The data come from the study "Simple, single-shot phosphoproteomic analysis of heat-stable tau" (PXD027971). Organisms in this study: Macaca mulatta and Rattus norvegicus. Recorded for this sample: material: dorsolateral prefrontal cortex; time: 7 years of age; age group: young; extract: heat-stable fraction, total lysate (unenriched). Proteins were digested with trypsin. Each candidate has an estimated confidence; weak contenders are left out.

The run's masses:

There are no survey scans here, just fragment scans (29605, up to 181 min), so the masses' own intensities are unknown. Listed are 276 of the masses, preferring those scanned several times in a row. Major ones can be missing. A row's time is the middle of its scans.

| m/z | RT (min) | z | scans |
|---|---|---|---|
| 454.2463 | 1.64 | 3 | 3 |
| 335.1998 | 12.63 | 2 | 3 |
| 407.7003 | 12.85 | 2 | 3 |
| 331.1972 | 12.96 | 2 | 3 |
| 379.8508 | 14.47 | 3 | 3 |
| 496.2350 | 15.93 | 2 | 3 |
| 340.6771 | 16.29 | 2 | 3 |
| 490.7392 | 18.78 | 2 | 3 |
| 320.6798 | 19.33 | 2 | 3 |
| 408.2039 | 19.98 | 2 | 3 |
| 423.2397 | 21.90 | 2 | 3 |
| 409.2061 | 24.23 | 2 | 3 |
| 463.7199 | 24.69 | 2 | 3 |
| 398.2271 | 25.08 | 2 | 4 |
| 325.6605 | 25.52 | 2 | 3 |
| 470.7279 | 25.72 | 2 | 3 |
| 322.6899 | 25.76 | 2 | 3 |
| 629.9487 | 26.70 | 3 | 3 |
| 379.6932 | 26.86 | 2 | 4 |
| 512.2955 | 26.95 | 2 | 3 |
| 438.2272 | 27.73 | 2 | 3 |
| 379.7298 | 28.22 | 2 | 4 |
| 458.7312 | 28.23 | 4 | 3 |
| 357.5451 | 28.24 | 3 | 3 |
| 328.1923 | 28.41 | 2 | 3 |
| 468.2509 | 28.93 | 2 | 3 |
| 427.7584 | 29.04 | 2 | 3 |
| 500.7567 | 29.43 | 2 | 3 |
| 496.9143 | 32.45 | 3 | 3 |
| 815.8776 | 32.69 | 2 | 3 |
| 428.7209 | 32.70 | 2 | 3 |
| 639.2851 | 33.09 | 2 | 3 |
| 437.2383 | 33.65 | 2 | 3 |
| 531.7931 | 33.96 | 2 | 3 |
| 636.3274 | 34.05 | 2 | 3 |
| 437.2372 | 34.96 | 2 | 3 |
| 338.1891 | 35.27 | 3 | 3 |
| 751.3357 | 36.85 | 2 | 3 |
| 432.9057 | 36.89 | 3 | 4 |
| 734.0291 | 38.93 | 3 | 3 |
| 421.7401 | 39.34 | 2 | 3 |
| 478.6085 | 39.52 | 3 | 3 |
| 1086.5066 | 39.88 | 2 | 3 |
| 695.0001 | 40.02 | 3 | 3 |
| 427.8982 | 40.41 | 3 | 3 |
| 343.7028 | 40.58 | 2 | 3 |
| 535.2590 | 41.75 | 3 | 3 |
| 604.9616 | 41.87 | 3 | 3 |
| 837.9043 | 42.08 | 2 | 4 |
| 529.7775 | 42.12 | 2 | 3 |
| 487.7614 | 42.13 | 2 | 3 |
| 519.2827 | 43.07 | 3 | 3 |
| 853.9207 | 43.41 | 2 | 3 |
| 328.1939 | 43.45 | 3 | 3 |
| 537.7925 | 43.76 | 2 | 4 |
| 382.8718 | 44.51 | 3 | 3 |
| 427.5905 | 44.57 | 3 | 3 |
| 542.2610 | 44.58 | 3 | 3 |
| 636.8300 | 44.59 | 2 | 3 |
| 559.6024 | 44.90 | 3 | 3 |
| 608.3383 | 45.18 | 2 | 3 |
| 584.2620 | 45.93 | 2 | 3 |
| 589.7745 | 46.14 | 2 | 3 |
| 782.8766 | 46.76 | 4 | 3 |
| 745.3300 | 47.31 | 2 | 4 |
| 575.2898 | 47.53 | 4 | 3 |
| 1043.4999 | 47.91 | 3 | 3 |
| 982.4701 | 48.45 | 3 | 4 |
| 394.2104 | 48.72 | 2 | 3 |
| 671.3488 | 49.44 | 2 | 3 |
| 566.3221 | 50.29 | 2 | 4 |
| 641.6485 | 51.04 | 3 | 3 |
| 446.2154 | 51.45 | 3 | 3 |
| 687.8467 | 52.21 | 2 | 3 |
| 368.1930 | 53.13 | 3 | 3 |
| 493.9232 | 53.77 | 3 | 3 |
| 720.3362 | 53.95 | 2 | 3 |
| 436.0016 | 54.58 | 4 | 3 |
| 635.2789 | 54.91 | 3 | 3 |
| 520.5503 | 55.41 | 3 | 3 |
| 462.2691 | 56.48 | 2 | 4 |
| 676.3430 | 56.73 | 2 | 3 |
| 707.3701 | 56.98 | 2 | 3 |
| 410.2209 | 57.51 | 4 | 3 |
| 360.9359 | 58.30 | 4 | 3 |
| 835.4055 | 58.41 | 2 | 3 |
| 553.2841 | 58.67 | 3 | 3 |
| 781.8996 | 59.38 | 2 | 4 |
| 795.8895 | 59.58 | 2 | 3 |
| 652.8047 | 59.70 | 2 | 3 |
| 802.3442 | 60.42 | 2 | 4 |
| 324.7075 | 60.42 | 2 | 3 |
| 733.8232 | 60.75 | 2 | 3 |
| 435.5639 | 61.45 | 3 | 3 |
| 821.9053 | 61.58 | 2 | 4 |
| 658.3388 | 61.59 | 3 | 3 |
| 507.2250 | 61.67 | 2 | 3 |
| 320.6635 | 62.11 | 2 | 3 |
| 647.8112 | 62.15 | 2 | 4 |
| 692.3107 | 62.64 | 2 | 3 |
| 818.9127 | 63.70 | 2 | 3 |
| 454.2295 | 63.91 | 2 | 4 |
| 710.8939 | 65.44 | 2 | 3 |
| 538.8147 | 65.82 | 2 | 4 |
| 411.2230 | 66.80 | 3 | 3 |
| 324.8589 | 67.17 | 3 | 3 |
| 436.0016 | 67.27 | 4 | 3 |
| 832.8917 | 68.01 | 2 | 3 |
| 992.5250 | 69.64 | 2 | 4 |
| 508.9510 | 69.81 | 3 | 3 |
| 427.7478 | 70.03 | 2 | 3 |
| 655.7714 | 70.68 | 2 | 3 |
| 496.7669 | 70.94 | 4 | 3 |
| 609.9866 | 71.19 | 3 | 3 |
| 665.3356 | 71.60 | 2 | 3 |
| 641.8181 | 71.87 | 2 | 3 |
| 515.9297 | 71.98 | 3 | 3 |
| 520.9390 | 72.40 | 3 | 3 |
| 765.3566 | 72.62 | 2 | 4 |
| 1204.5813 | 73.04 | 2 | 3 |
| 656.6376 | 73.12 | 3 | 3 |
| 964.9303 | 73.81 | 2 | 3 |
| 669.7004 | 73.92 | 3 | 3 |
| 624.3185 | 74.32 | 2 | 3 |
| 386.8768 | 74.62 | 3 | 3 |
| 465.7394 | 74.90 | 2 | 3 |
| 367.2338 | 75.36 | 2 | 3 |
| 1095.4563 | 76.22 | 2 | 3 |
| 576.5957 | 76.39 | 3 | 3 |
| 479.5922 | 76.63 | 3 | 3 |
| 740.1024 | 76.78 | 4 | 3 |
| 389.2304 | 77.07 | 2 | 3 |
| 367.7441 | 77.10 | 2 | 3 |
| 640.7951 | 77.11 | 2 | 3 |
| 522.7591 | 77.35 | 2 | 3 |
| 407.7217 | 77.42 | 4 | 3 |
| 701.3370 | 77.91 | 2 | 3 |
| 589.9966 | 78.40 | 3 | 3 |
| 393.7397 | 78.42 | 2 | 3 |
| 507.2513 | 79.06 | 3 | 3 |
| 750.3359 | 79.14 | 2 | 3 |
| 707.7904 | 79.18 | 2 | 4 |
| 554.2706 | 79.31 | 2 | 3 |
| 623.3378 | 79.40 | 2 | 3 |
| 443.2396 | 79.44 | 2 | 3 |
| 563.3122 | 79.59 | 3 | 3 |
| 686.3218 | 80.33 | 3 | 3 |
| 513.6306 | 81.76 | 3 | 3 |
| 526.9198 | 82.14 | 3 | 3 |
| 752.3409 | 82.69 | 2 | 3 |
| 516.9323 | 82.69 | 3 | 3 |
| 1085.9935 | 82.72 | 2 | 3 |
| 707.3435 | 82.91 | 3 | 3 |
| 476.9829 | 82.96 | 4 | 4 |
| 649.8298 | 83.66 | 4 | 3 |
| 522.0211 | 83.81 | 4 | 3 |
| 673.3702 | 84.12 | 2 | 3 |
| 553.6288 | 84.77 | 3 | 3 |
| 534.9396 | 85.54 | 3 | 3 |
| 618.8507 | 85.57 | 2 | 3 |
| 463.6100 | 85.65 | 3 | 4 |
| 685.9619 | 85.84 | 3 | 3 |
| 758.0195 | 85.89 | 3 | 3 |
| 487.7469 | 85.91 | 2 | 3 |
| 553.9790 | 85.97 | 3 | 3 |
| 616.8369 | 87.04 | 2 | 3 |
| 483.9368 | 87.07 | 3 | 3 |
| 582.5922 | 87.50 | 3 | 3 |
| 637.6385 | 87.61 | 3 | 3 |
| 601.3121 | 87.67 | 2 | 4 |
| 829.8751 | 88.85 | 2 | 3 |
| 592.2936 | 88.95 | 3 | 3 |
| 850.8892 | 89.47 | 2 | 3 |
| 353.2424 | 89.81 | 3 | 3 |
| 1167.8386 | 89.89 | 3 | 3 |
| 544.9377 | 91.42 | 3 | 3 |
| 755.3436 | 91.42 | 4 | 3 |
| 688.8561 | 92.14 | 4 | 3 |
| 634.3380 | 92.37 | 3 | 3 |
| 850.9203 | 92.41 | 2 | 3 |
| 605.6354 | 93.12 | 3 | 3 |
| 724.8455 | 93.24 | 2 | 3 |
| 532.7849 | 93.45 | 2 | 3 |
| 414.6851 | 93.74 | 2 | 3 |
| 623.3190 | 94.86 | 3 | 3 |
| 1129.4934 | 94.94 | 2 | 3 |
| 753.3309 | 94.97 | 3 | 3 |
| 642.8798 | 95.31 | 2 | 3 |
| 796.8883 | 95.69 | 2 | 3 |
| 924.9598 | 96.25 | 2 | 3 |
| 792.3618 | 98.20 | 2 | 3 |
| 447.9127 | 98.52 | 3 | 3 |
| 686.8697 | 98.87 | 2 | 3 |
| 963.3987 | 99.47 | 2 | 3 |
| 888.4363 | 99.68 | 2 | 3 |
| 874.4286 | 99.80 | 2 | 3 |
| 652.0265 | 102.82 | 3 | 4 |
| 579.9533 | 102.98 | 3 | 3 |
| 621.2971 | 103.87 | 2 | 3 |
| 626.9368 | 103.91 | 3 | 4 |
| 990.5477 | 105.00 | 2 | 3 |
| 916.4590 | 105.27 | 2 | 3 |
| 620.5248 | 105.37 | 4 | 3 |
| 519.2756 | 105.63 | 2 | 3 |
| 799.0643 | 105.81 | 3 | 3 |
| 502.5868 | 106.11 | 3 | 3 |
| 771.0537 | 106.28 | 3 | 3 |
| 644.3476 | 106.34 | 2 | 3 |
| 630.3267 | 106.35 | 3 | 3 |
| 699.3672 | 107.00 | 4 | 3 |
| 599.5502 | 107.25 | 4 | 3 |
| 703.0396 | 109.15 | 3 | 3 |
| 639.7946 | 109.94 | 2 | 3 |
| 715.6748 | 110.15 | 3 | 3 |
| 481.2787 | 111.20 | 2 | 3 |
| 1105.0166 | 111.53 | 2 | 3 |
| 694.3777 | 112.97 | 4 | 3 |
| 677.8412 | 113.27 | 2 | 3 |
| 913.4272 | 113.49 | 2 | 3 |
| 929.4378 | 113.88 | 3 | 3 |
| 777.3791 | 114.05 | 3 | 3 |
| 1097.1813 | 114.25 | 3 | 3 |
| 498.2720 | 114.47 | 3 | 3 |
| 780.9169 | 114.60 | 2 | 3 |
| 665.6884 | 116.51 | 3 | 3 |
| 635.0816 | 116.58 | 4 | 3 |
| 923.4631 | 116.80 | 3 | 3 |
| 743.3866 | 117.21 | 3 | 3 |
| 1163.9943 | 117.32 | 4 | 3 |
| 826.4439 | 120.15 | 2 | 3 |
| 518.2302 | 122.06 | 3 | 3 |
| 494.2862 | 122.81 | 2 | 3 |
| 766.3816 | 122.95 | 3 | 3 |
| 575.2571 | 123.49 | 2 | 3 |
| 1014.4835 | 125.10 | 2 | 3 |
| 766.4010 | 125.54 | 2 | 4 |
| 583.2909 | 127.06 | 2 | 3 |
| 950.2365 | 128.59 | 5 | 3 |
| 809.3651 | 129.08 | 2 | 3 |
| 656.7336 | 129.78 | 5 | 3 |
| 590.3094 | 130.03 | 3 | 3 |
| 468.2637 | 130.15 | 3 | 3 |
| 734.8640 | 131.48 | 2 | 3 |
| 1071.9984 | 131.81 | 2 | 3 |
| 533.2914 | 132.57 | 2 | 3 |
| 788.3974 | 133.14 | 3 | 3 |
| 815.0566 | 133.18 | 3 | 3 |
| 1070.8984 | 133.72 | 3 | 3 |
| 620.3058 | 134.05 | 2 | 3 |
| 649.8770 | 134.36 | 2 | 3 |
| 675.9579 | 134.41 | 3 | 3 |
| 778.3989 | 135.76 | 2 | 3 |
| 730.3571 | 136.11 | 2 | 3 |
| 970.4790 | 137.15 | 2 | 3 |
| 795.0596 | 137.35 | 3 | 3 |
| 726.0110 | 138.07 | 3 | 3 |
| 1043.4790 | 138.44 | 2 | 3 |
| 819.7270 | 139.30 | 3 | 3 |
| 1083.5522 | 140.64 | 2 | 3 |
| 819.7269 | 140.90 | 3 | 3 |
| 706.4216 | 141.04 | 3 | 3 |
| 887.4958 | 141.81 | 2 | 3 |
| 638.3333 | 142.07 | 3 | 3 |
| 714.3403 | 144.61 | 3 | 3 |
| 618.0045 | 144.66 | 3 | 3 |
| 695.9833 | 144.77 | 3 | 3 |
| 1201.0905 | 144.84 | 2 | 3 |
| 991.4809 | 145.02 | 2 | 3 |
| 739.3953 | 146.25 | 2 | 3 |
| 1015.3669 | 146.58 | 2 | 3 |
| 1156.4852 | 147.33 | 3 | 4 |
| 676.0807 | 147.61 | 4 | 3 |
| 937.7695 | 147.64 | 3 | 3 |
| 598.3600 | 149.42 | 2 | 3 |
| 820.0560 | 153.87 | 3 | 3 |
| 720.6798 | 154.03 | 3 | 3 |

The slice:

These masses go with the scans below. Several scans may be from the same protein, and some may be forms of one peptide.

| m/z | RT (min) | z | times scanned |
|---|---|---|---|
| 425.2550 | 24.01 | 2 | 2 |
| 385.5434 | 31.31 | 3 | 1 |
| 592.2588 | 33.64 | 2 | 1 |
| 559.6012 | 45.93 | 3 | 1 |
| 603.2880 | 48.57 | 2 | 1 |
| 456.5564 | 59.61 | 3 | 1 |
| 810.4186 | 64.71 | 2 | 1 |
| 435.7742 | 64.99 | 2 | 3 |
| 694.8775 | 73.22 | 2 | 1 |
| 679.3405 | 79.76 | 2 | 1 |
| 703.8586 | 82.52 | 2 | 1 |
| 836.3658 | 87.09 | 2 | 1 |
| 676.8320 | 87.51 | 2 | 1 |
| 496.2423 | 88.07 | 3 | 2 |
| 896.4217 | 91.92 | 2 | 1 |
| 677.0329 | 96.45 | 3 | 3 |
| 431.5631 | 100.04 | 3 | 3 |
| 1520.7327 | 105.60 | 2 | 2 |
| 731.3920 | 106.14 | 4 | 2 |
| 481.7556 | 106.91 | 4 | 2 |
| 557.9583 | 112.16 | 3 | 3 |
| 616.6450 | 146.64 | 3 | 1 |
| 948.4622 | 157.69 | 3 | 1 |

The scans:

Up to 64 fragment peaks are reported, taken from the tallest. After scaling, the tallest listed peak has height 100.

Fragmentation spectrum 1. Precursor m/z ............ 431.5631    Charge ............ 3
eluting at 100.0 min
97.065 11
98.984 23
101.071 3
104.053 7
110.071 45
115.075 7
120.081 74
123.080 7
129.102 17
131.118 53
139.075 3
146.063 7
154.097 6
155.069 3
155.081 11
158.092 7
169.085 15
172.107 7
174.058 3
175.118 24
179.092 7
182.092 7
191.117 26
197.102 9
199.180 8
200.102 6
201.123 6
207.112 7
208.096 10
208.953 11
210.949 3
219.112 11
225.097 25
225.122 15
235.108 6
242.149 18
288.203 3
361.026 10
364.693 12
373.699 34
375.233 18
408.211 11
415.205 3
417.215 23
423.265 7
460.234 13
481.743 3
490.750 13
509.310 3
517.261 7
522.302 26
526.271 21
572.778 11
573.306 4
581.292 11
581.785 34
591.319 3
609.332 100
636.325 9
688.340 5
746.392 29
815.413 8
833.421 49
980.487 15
Ion assignments: y1 (175.118) | y2 (288.203) | y3 (375.233) | y4 (522.302) | y5 (609.332) | y6 (746.392) | y6++ (373.699) | y7 (833.421) | y7++ (417.215) | y8 (980.487) | y8++ (490.750) | y9++ (526.271) | b2 (242.149) | y1-NH3 (158.092) | y5-H2O (591.319) | y6-H2O++ (364.693) | y7-H2O (815.413) | y7-H2O++ (408.211) | y8-H2O++ (481.743) | y9-H2O++ (517.261) | y10-H2O++ (581.292) | y10-NH3++ (581.785) | b2-NH3 (225.122) | internal QA-CO (172.107) | internal AF-CO (191.117) | internal SH-CO (197.102) | internal QA (200.102) | internal SI (201.123) | internal FS-CO (207.112) | internal AF (219.112) | internal SH (225.097) | internal FS (235.108) | Q immonium (101.071) | H immonium (110.071) | F immonium (120.081)
Ranking:
1. LQAFSHSFSIR [0.99]
Protein: Tumor protein D52 (TPD52, A0A5F7ZU92)

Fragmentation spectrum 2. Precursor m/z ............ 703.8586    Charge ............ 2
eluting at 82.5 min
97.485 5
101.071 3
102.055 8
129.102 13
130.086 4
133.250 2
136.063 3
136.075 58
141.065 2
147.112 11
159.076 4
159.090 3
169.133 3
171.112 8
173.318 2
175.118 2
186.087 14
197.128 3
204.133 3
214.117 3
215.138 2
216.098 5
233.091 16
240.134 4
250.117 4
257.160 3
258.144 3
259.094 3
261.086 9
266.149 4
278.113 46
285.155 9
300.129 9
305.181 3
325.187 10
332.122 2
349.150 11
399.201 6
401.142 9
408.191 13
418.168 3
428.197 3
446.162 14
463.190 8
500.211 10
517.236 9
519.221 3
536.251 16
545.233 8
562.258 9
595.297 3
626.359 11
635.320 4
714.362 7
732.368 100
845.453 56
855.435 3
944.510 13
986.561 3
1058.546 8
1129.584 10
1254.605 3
Ion assignments: y1 (147.112) | y2 (204.133) | y3 (305.181) | y4 (408.191) | y5 (536.251) | y6 (635.320) | y7 (732.368) | y8 (845.453) | y9 (944.510) | y10 (1058.546) | y11 (1129.584) | b2 (278.113) | b3 (349.150) | b4 (463.190) | b5 (562.258) | y1-H2O (129.102) | y1-NH3 (130.086) | y5-NH3 (519.221) | y7-H2O (714.362) | b2-NH3 (261.086) | b3-NH3 (332.122) | b4-NH3 (446.162) | b5-NH3 (545.233) | a2 (250.117) | internal TG-H2O (141.065) | internal TG (159.076) | internal PV-CO (169.133) | internal NA (186.087) | internal PV (197.128) | internal NV (214.117) | internal ANV (285.155) | internal NAN (300.129) | internal PVQ (325.187) | internal PVQC (428.197) | Q immonium (101.071) | Y immonium (136.075)
Ranking:
1. YNANVLPVQCTGK [0.99]
Protein: Sodium/potassium-transporting ATPase subunit beta (EGK_01942, G7MFA0)

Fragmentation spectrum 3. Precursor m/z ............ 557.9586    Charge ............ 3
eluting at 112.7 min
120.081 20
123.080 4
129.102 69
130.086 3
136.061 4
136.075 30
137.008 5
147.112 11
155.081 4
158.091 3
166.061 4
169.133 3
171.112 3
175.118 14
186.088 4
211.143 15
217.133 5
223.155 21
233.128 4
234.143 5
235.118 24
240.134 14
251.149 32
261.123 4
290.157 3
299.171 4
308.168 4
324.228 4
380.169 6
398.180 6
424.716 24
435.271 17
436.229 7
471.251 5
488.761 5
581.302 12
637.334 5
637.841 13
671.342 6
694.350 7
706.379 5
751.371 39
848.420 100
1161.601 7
Ion assignments: y1 (175.118) | y3 (435.271) | y5 (637.334) | y6 (694.350) | y7 (751.371) | y8 (848.420) | y8++ (424.716) | y9++ (488.761) | y11 (1161.601) | y11++ (581.302) | y12++ (637.841) | y13++ (706.379) | y13+++ (471.251) | b2 (261.123) | b3 (398.180) | y1-NH3 (158.091) | b3-H2O (380.169) | a2 (233.128) | internal PG (155.081) | internal LG (171.112) | internal GQ (186.088) | internal HL-CO (223.155) | internal PH (235.118) | internal HL (251.149) | internal LGQ (299.171) | internal HLG (308.168) | internal HLGQ (436.229) | F immonium (120.081) | Y immonium (136.075)
Ranking:
1. YPHLGQKPGGSDFLR [0.99]
Protein: cAMP-regulated phosphoprotein 19 (Arpp19, Q712U5, Rattus norvegicus)

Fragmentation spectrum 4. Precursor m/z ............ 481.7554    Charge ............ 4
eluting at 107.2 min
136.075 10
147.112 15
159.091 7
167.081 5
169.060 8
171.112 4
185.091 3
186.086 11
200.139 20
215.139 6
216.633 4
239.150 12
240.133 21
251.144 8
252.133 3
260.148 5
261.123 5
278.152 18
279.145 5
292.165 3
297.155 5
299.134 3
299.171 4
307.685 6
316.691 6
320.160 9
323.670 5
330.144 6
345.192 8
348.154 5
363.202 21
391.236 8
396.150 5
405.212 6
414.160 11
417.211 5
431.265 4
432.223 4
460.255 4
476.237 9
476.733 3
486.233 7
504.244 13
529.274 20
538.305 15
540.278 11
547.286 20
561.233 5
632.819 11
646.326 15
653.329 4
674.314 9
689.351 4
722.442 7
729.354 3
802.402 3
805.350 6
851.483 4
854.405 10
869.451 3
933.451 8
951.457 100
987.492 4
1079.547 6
Ion assignments: y1 (147.112) | y2 (278.152) | y3 (391.236) | y4 (538.305) | y5 (653.329) | y8 (854.405) | y9 (951.457) | y9++ (476.237) | y10 (1079.547) | y10++ (540.278) | y12++ (632.819) | b2 (200.139) | b3 (363.202) | b4 (460.255) | b5 (547.286) | y2-NH3 (261.123) | y9-H2O (933.451) | b3-H2O (345.192) | b5-H2O (529.274) | internal PS-H2O (167.081) | internal LG (171.112) | internal PS (185.091) | internal GQ (186.086) | internal KY (292.165) | internal PGGS (299.134) | internal LGQ (299.171) | internal YPS-H2O (330.144) | internal YPS (348.154) | internal PGGSD (414.160) | Y immonium (136.075)
Ranking:
1. AKYPSLGQKPGGSDFLMK [0.99]
Protein: Alpha-endosulfine (ENSA, A0A1D5QWW1)

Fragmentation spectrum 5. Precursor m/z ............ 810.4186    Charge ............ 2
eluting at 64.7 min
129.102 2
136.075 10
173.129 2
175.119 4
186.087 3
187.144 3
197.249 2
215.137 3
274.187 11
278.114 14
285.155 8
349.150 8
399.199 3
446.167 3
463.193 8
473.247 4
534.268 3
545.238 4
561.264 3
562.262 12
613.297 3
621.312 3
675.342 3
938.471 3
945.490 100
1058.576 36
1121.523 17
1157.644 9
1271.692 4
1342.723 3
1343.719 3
Relative to scan 2, the neutral mass is about 213.12 Da heavier. Recurring here: scan 2's b2, b3, b4 and b5. Moved by the same mass: that scan's y4 to 621.312 (y5 here), y7 to 945.490 (y8 here), y8 to 1058.576 (y9 here), y9 to 1157.644 (y10 here), y10 to 1271.692 (y11 here).
Ion assignments: y1 (175.119) | y5 (621.312) | y8 (945.490) | y8++ (473.247) | y9 (1058.576) | y10 (1157.644) | y11 (1271.692) | y12 (1342.723) | b2 (278.114) | b3 (349.150) | b4 (463.193) | b5 (562.262) | b6 (675.342) | b4-NH3 (446.167) | b5-NH3 (545.238) | a5 (534.268) | internal NA (186.087) | internal ANV (285.155) | internal NANV (399.199) | Y immonium (136.075) | y12 isotope (1343.719)
Ranking:
1. YNANVLPVQC[Carbamidomethyl]TGKR [0.99]
Protein: Sodium/potassium-transporting ATPase subunit beta (EGK_01942, G7MFA0)

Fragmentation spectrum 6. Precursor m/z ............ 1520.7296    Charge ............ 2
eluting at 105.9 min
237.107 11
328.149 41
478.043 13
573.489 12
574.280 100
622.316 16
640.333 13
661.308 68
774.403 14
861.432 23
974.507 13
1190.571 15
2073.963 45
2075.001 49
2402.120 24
Ion assignments: y6 (574.280) | y7 (661.308) | y8 (774.403) | y9 (861.432) | y10 (974.507) | y12 (1190.571) | y22 (2073.963) | b7 (640.333) | b7-H2O (622.316) | internal PET (328.149)
Ranking:
1. AGLAPETPETPAGASETAQATDLSLSPGGESK [0.90]
Protein: Proline rich transmembrane protein 2 (PRRT2, F6YBL7)

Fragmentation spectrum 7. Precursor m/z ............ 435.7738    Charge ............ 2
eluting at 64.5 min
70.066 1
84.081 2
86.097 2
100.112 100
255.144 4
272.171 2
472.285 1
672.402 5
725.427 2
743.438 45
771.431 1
Ion assignments: y7-NH3 (725.427) | P immonium (70.066) | K-NH3 immonium (84.081) | L/I immonium (86.097)
Ranking:
1. KPDIKAAK [0.60]
Protein: RCG42142 (rCG_42142, A6K059, Rattus norvegicus), if the peptide is right

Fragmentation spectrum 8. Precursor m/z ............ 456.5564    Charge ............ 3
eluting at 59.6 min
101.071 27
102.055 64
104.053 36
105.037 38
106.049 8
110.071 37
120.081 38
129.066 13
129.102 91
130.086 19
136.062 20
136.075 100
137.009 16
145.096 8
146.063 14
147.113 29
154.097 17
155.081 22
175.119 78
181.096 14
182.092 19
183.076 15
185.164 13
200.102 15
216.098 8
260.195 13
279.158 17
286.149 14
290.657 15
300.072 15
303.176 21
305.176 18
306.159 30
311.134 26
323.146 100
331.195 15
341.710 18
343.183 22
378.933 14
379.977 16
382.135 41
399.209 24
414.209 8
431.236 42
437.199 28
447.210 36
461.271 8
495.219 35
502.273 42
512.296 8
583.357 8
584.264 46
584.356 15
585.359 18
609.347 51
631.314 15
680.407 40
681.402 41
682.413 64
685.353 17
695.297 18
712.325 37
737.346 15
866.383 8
Ion assignments: y1 (175.119) | y2 (303.176) | y3 (431.236) | y4 (502.273) | y5 (631.314) | b3 (382.135) | b4 (495.219) | b6 (737.346) | b7 (866.383) | y2-NH3 (286.149) | y3-NH3 (414.209) | Q immonium (101.071) | E immonium (102.055) | H immonium (110.071)
Ranking:
1. DEHLLEEAQQR [0.99]
Protein: Shroom family member 2 (SHROOM2, F7HNU4)

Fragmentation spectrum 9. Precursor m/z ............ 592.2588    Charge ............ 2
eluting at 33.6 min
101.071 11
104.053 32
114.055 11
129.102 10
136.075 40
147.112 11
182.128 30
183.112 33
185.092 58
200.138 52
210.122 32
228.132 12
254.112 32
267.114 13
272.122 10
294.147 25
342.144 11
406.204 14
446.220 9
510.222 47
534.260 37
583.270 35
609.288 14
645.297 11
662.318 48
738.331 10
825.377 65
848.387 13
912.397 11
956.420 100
Ion assignments: y1 (147.112) | y2 (294.147) | y4 (510.222) | y5 (609.288) | y6 (738.331) | y8 (912.397) | b1 (114.055) | b2 (185.092) | b3 (272.122) | y1-H2O (129.102) | y4-CH4SO (446.220) | b3-H2O (254.112) | M immonium (104.053)
Ranking:
1. [Acetyl]-AASSSEVSEM[Oxidation]K [0.99]
Protein: Proline rich transmembrane protein 2 (PRRT2, F6YBL7)

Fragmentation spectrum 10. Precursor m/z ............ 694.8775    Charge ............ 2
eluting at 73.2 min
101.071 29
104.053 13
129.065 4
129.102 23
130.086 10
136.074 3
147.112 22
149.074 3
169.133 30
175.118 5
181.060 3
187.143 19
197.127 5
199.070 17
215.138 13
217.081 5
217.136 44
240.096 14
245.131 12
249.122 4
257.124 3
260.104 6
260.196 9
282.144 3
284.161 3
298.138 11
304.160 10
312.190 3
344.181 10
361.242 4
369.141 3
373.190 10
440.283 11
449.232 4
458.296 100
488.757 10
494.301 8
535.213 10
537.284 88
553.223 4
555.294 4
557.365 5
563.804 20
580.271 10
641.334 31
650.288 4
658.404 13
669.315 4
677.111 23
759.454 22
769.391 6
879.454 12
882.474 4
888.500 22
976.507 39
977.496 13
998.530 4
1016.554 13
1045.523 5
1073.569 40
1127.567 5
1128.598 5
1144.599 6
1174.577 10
Ion assignments: y1 (147.112) | y2 (260.196) | y3 (361.242) | y4 (458.296) | y5 (557.365) | y6 (658.404) | y7 (759.454) | y8 (888.500) | y9 (1016.554) | y10 (1144.599) | b2 (245.131) | b3 (373.190) | y1-H2O (129.102) | y1-NH3 (130.086) | y4-H2O (440.283) | y10-H2O++ (563.804) | a2 (217.136) | internal PTL (312.190) | Q immonium (101.071) | M immonium (104.053)
Ranking:
1. IMQQETTVPTLK [0.99]
Protein: Nuclear FMR1 interacting protein 2 (NUFIP2, F6T4V2)
Likely interfering peptide: TIEYLQPNPASR/2 at m/z 694.86, with y1 (175.118) | b2 (215.138) | b3 (344.181) | y6 (641.334) | y7 (769.391) | y8 (882.474) | b10 (1127.567) | y10 (1174.577)

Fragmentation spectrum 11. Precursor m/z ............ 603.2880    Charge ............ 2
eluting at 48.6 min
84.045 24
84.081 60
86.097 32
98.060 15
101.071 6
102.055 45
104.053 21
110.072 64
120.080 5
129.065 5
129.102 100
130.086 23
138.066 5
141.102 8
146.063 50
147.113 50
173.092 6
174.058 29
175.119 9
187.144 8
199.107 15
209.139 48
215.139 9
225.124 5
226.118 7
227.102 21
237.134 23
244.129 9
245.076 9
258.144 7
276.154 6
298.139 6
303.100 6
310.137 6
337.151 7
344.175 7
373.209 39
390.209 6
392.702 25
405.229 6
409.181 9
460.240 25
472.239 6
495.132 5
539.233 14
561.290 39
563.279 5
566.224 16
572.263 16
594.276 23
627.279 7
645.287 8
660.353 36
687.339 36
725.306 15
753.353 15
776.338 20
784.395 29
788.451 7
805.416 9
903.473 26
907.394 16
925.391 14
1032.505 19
Ion assignments: y1 (147.113) | y2 (276.154) | y3 (373.209) | y4 (460.240) | y5 (561.290) | y6 (660.353) | y7 (788.451) | y8 (903.473) | y9 (1032.505) | b1 (174.058) | b2 (303.100) | b5 (645.287) | y1-H2O (129.102) | y1-NH3 (130.086) | y2-H2O (258.144) | b5-H2O (627.279) | a1 (146.063) | parent-H2O++ (594.276) | internal EDKV (472.239) | E-H2O immonium (84.045) | K-NH3 immonium (84.081) | E immonium (102.055) | M immonium (104.053)
Ranking:
1. [Acetyl]-MEDKVTSPEK [0.99]
Protein: cAMP-regulated phosphoprotein 19 (Arpp19, Q712U5, Rattus norvegicus)

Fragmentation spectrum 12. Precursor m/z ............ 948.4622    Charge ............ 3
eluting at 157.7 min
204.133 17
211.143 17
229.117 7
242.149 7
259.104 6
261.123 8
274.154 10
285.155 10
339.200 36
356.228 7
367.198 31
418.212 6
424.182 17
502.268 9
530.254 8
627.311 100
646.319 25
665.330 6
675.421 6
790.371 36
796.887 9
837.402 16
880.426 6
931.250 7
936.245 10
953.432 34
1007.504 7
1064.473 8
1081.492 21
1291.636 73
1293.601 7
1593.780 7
Ion assignments: y2 (204.133) | y3 (367.198) | y4 (530.254) | y5 (627.311) | y6 (790.371) | y7 (953.432) | y8 (1081.492) | y10 (1291.636) | y10++ (646.319) | y13++ (796.887) | b3 (285.155) | b8 (880.426) | y8-NH3 (1064.473) | internal PL (211.143) | internal VE (229.117) | internal LQ (242.149) | internal GNS (259.104) | internal YP (261.123) | internal PLQ (339.200) | internal YYP (424.182) | internal PLQYY (665.330)
Ranking:
1. IGNVEYFGLGNSPGFPLQYYPYYGK [0.90]
Protein: Sodium/potassium-transporting ATPase subunit beta (EGK_01942, G7MFA0)

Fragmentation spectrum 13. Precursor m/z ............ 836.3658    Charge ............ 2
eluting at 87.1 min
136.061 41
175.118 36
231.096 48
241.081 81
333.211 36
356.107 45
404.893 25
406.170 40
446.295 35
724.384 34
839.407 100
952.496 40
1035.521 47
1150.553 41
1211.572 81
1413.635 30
Ion assignments: y3 (333.211) | y4 (446.295) | y6 (724.384) | y7 (839.407) | y8 (952.496) | y11 (1211.572) | y13 (1413.635) | b2-H2O (241.081) | b3-H2O (356.107) | a2 (231.096)
Ranking:
1. EEDSGSDLDYDLSVK [0.99]
Protein: Shroom family member 2 (SHROOM2, F7HNU4)

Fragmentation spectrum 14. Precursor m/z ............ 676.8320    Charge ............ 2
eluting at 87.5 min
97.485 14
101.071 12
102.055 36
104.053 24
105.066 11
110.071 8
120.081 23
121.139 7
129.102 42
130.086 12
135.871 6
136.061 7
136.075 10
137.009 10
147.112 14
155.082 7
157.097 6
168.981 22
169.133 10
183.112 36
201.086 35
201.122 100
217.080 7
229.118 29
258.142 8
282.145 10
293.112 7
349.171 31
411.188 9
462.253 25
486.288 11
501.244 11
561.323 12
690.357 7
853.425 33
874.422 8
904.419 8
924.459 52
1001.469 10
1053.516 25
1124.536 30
Ion assignments: y1 (147.112) | y3 (349.171) | y4 (462.253) | y5 (561.323) | y6 (690.357) | y7 (853.425) | y8 (924.459) | y9 (1053.516) | y10 (1124.536) | b2 (229.118) | y1-H2O (129.102) | y1-NH3 (130.086) | b3-H2O (282.145) | b4-H2O (411.188) | a1 (102.055) | a2 (201.122) | internal AE (201.086) | internal YE (293.112) | Y immonium (136.075)
Ranking:
1. EVAEAYEVLSDK [0.99]
Protein: DnaJ heat shock protein family (Hsp40) member B2 (DNAJB2, A0A5F7ZVN9)

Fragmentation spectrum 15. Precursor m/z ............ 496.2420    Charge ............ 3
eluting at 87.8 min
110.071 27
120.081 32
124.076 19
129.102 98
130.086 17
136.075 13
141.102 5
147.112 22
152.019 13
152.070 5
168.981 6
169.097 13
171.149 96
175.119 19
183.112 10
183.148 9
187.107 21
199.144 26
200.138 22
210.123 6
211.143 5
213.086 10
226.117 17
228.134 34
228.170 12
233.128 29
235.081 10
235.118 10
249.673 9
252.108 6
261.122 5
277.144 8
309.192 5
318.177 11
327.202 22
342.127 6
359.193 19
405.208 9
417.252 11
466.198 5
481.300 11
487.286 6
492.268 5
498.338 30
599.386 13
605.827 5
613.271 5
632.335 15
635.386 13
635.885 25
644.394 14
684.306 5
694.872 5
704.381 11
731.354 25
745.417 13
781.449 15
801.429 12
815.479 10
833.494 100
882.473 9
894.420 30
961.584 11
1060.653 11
Ion assignments: y1 (147.112) | y3++ (187.107) | y6 (731.354) | y7 (894.420) | b4++ (261.122) | y1-H2O (129.102) | y1-NH3 (130.086) | y10-NH3++ (613.271) | b2-H2O (226.117) | Y immonium (136.075)
Ranking:
1. KDNYAYSDRPEK selected as M+1 [0.55]
Protein: Protein transport protein sec16 (Sec16a, A0A8I5ZTA3, Rattus norvegicus), if the peptide is right

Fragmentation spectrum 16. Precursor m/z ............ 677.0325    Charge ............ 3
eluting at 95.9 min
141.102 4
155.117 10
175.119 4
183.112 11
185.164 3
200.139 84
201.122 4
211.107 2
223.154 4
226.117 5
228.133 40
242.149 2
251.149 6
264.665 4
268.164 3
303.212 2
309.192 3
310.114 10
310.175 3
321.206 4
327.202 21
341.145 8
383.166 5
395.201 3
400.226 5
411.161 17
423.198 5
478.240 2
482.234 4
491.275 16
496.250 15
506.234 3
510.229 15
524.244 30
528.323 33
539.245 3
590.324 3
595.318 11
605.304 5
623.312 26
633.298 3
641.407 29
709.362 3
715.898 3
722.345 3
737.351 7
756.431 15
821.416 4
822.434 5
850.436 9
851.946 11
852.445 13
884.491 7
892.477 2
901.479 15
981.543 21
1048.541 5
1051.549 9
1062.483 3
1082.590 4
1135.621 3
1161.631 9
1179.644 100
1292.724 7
Ion assignments: y2 (303.212) | y4 (528.323) | y4++ (264.665) | y5 (641.407) | y5++ (321.206) | y6 (756.431) | y7 (884.491) | y8 (981.543) | y8++ (491.275) | y9 (1082.590) | y10 (1179.644) | y10++ (590.324) | y11 (1292.724) | y15++ (851.946) | y16++ (901.479) | b2 (228.133) | b3 (327.202) | b7 (737.351) | b8 (850.436) | b10 (1048.541) | y10-H2O (1161.631) | y16-H2O++ (892.477) | b2-NH3 (211.107) | b3-H2O (309.192) | b3-NH3 (310.175) | a2 (200.139) | a7 (709.362) | internal VT-H2O (183.112) | internal VT (201.122) | internal HI-CO (223.154) | internal PQ (226.117) | internal HI (251.149) | internal GDH (310.114) | internal PQD (341.145) | internal TGDH (411.161) | internal GDHI (423.198) | internal PTPQD (539.245) | y15++ isotope (852.445)
Ranking:
1. NLVTGDHIPTPQDLPQRK [0.99]
Protein: Alpha-endosulfine (ENSA, A0A1D5QWW1)

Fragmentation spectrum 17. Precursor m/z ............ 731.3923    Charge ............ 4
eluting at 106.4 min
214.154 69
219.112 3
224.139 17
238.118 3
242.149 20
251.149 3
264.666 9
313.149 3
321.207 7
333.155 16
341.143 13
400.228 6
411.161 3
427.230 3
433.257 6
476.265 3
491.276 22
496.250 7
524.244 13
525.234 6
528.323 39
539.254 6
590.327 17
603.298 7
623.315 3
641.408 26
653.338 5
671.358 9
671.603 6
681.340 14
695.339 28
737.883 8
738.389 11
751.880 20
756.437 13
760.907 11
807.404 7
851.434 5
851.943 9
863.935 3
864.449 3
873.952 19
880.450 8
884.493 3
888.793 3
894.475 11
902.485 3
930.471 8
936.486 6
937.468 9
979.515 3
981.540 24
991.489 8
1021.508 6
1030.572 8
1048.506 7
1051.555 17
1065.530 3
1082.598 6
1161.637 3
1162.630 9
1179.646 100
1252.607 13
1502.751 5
Against scan 16, the neutral mass is about 893.46 Da heavier. Shared peaks include that scan's y6, y7, y8, y8++, y9, y10, y10++ and y15++.
Ion assignments: y4 (528.323) | y4++ (264.666) | y5 (641.408) | y5++ (321.207) | y6 (756.437) | y7 (884.493) | y8 (981.540) | y8++ (491.276) | y9 (1082.598) | y10 (1179.646) | y10++ (590.327) | y15++ (851.943) | b2 (242.149) | y10-H2O (1161.637) | b2-H2O (224.139) | b10-NH3 (991.489) | b16-NH3++ (807.404) | b17-NH3++ (863.935) | a2 (214.154) | internal HI (251.149) | internal PSAG (313.149) | internal PQD (341.143) | internal TGDH (411.161)
Ranking:
1. QLPSAGPDKNLVTGDHIPTPQDLPQRK [0.90]
Protein: Alpha-endosulfine (ENSA, A0A1D5QWW1)

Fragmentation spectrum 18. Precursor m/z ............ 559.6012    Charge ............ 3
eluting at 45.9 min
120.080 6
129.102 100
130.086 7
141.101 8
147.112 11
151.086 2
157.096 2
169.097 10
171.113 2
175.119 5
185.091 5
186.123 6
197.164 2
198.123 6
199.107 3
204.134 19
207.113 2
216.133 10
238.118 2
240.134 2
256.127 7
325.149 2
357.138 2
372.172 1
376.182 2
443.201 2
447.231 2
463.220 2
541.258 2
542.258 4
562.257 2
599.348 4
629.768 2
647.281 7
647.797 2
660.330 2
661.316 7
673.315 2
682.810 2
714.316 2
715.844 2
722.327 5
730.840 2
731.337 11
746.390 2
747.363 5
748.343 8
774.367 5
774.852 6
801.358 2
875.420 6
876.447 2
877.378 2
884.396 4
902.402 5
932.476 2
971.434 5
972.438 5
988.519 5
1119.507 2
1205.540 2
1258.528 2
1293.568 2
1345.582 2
Ion assignments: no assignments
Ranking: no confident match

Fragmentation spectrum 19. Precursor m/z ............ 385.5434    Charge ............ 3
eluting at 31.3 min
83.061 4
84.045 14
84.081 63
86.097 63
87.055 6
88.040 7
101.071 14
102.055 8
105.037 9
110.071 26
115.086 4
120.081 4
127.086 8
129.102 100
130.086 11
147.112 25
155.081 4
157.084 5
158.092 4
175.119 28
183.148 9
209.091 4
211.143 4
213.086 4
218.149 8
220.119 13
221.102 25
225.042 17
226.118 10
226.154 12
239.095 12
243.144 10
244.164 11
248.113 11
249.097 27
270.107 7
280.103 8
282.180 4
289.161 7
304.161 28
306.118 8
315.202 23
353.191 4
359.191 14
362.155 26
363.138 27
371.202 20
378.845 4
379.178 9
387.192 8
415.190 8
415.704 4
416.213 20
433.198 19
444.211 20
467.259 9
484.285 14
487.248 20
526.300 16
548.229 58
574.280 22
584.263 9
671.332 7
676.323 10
Ion assignments: y1 (147.112) | y3 (359.191) | y4 (416.213) | y5 (487.248) | y6 (574.280) | y7 (671.332) | b2 (243.144) | b3 (371.202) | b4 (484.285) | y1-H2O (129.102) | y1-NH3 (130.086) | b2-NH3 (226.118) | b3-H2O (353.191) | b4-NH3 (467.259) | a1 (87.055) | internal GPD (270.107) | Q-NH3 immonium (84.045) | K-NH3 immonium (84.081) | L/I immonium (86.097) | D immonium (88.040) | Q immonium (101.071)
Ranking:
1. NKQLPSAGPDK [0.99]
Protein: Alpha-endosulfine (ENSA, A0A1D5QWW1)

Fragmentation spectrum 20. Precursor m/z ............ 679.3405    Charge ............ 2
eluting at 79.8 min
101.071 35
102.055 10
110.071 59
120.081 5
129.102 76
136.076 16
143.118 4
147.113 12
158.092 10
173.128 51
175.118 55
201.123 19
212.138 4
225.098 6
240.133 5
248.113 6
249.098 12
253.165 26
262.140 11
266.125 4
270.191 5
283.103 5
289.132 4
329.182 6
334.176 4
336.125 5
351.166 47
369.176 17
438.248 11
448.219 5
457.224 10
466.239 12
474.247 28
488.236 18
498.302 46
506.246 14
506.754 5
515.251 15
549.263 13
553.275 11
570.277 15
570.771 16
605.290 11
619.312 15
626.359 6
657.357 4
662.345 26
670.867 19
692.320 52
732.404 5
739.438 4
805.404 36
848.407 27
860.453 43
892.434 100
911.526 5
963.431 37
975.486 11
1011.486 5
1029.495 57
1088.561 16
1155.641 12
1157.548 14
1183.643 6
Ion assignments: y1 (175.118) | y4 (474.247) | y5 (605.290) | y6 (692.320) | y7 (805.404) | y8 (892.434) | y9 (1029.495) | y9++ (515.251) | y10 (1157.548) | b2 (201.123) | b3 (329.182) | b4 (466.239) | b5 (553.275) | y1-NH3 (158.092) | y2-NH3 (289.132) | y4-NH3 (457.224) | y9-H2O (1011.486) | y9-H2O++ (506.246) | y10-H2O++ (570.277) | y10-NH3++ (570.771) | a2 (173.128) | a4 (438.248) | internal HS (225.098) | internal QH (266.125) | Q immonium (101.071) | H immonium (110.071)
Ranking:
1. SIQHSISMPAMR [0.99]
Protein: Tumor protein D52 (TPD52, A0A5F7ZU92)
Likely interfering peptide: LRLDQLTANSAR/2 at m/z 679.38, with b2 (270.191) | b4 (498.302) | y6 (619.312) | b5 (626.359) | y8 (860.453) | b8 (911.526) | y9 (975.486) | y10 (1088.561) | b11 (1183.643)

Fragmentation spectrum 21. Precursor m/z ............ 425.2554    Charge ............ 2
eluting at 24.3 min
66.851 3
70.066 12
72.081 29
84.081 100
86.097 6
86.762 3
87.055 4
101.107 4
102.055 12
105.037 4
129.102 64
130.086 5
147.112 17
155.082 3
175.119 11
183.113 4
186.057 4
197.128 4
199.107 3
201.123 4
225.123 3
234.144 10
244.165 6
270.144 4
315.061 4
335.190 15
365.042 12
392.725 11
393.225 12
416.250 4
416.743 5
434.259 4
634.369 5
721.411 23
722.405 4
Ion assignments: y1 (147.112) | y2 (234.144) | y3 (335.190) | y4 (434.259) | y6 (634.369) | y7 (721.411) | b4 (416.250) | y1-H2O (129.102) | y1-NH3 (130.086) | b2-NH3 (199.107) | a1 (101.107) | parent-NH3++ (416.743) | V immonium (72.081) | K-NH3 immonium (84.081) | L/I immonium (86.097)
Ranking:
1. KSSLVTSK [0.99]
Protein: Alpha-endosulfine (ENSA, A0A1D5QWW1)

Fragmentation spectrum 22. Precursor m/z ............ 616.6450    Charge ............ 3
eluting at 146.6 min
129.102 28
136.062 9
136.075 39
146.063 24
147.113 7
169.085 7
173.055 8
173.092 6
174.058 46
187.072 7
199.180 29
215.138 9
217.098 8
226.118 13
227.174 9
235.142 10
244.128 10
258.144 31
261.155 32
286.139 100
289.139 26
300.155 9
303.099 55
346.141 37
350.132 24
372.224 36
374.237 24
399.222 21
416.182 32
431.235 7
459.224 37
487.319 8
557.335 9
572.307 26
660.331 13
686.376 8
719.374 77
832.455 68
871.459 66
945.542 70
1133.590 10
Ion assignments: y1 (147.113) | y3 (372.224) | y5 (557.335) | y6 (686.376) | y8 (871.459) | y10 (1133.590) | y12++ (660.331) | b1 (174.058) | b2 (303.099) | b3 (416.182) | y1-H2O (129.102) | y2-NH3 (258.144) | a1 (146.063) | internal LGE (300.155) | internal GEY (350.132) | Y immonium (136.075)
Ranking:
1. [Acetyl]-MELLGEYVGQEGKPQK [0.99]
Protein: GON7 subunit of KEOPS complex (GON7, G7MZ17)

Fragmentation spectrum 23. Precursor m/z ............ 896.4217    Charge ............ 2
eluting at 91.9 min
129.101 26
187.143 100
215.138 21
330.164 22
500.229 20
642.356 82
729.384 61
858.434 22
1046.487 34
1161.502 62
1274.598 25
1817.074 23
Ion assignments: y6 (642.356) | y7 (729.384) | y8 (858.434) | y10 (1046.487) | y12 (1274.598) | b2 (215.138) | b3 (330.164) | y1-H2O (129.101) | b5-H2O (500.229) | a2 (187.143)
Ranking:
1. TLDTSIDGMESPGNLNK [0.99]
Protein: Aftiphilin clathrin-binding box domain-containing protein (EGK_05380, G7NA67)

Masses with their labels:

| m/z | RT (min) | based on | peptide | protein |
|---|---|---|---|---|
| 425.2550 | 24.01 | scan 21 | KSSLVTSK | ENSA |
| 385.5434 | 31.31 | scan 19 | NKQLPSAGPDK | ENSA |
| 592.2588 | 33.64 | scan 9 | [Acetyl]-AASSSEVSEM[Oxidation]K | PRRT2 |
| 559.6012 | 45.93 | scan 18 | no label | - |
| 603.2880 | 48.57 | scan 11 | [Acetyl]-MEDKVTSPEK | Arpp19 |
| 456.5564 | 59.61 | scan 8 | DEHLLEEAQQR | SHROOM2 |
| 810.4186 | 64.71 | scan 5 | YNANVLPVQC[Carbamidomethyl]TGKR | Sodium/potassium-transporting ATPase subunit beta (G7MFA0) |
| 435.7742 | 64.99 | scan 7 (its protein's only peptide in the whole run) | KPDIKAAK (uncertain) | RCG42142 (A6K059), if the peptide is right (rests on one peptide) |
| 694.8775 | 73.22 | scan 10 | IMQQETTVPTLK | NUFIP2 |
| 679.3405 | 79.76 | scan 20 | SIQHSISMPAMR | TPD52 |
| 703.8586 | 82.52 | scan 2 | YNANVLPVQCTGK | Sodium/potassium-transporting ATPase subunit beta (G7MFA0) |
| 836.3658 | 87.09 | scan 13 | EEDSGSDLDYDLSVK | SHROOM2 |
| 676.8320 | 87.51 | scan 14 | EVAEAYEVLSDK | DNAJB2 |
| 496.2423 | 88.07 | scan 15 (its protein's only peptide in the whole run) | KDNYAYSDRPEK selected as M+1 (uncertain) | Sec16a, if the peptide is right (rests on one peptide) |
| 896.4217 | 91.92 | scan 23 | TLDTSIDGMESPGNLNK | Aftiphilin clathrin-binding box domain-containing protein (G7NA67) |
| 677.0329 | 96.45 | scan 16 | NLVTGDHIPTPQDLPQRK | ENSA |
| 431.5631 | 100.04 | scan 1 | LQAFSHSFSIR | TPD52 |
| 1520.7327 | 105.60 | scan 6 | AGLAPETPETPAGASETAQATDLSLSPGGESK | PRRT2 |
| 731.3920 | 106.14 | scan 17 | QLPSAGPDKNLVTGDHIPTPQDLPQRK | ENSA |
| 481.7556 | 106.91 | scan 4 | AKYPSLGQKPGGSDFLMK | ENSA |
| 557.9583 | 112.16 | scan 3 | YPHLGQKPGGSDFLR | Arpp19 |
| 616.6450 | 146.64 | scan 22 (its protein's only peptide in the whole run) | [Acetyl]-MELLGEYVGQEGKPQK | GON7 (rests on one peptide) |
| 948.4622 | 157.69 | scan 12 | IGNVEYFGLGNSPGFPLQYYPYYGK | Sodium/potassium-transporting ATPase subunit beta (G7MFA0) |

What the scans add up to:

- Scans 1 and 20: 2 peptides of Tumor protein D52 (TPD52, A0A5F7ZU92). These scans cover residues 283-305 of its 360 residues.
- Scans 2, 5 and 12: 3 peptides of Sodium/potassium-transporting ATPase subunit beta (EGK_01942, G7MFA0). These scans cover residues 206-219 and 226-250 of its 305 residues.
- Scans 3 and 11: 2 peptides of cAMP-regulated phosphoprotein 19 (Arpp19, Q712U5, Rattus norvegicus). These scans cover residues 17-26 and 36-50 of its 112 residues.
- Scans 4, 16, 17, 19 and 21: 5 peptides of Alpha-endosulfine (ENSA, A0A1D5QWW1). These scans cover residues 39-56 and 79-114 of its 159 residues.
- Scans 6 and 9: 2 peptides of Proline rich transmembrane protein 2 (PRRT2, F6YBL7). These scans cover residues 2-12 and 65-96 of its 340 residues.
- Scans 8 and 13: 2 peptides of Shroom family member 2 (SHROOM2, F7HNU4). These scans cover residues 1343-1353 and 1411-1425 of its 1605 residues.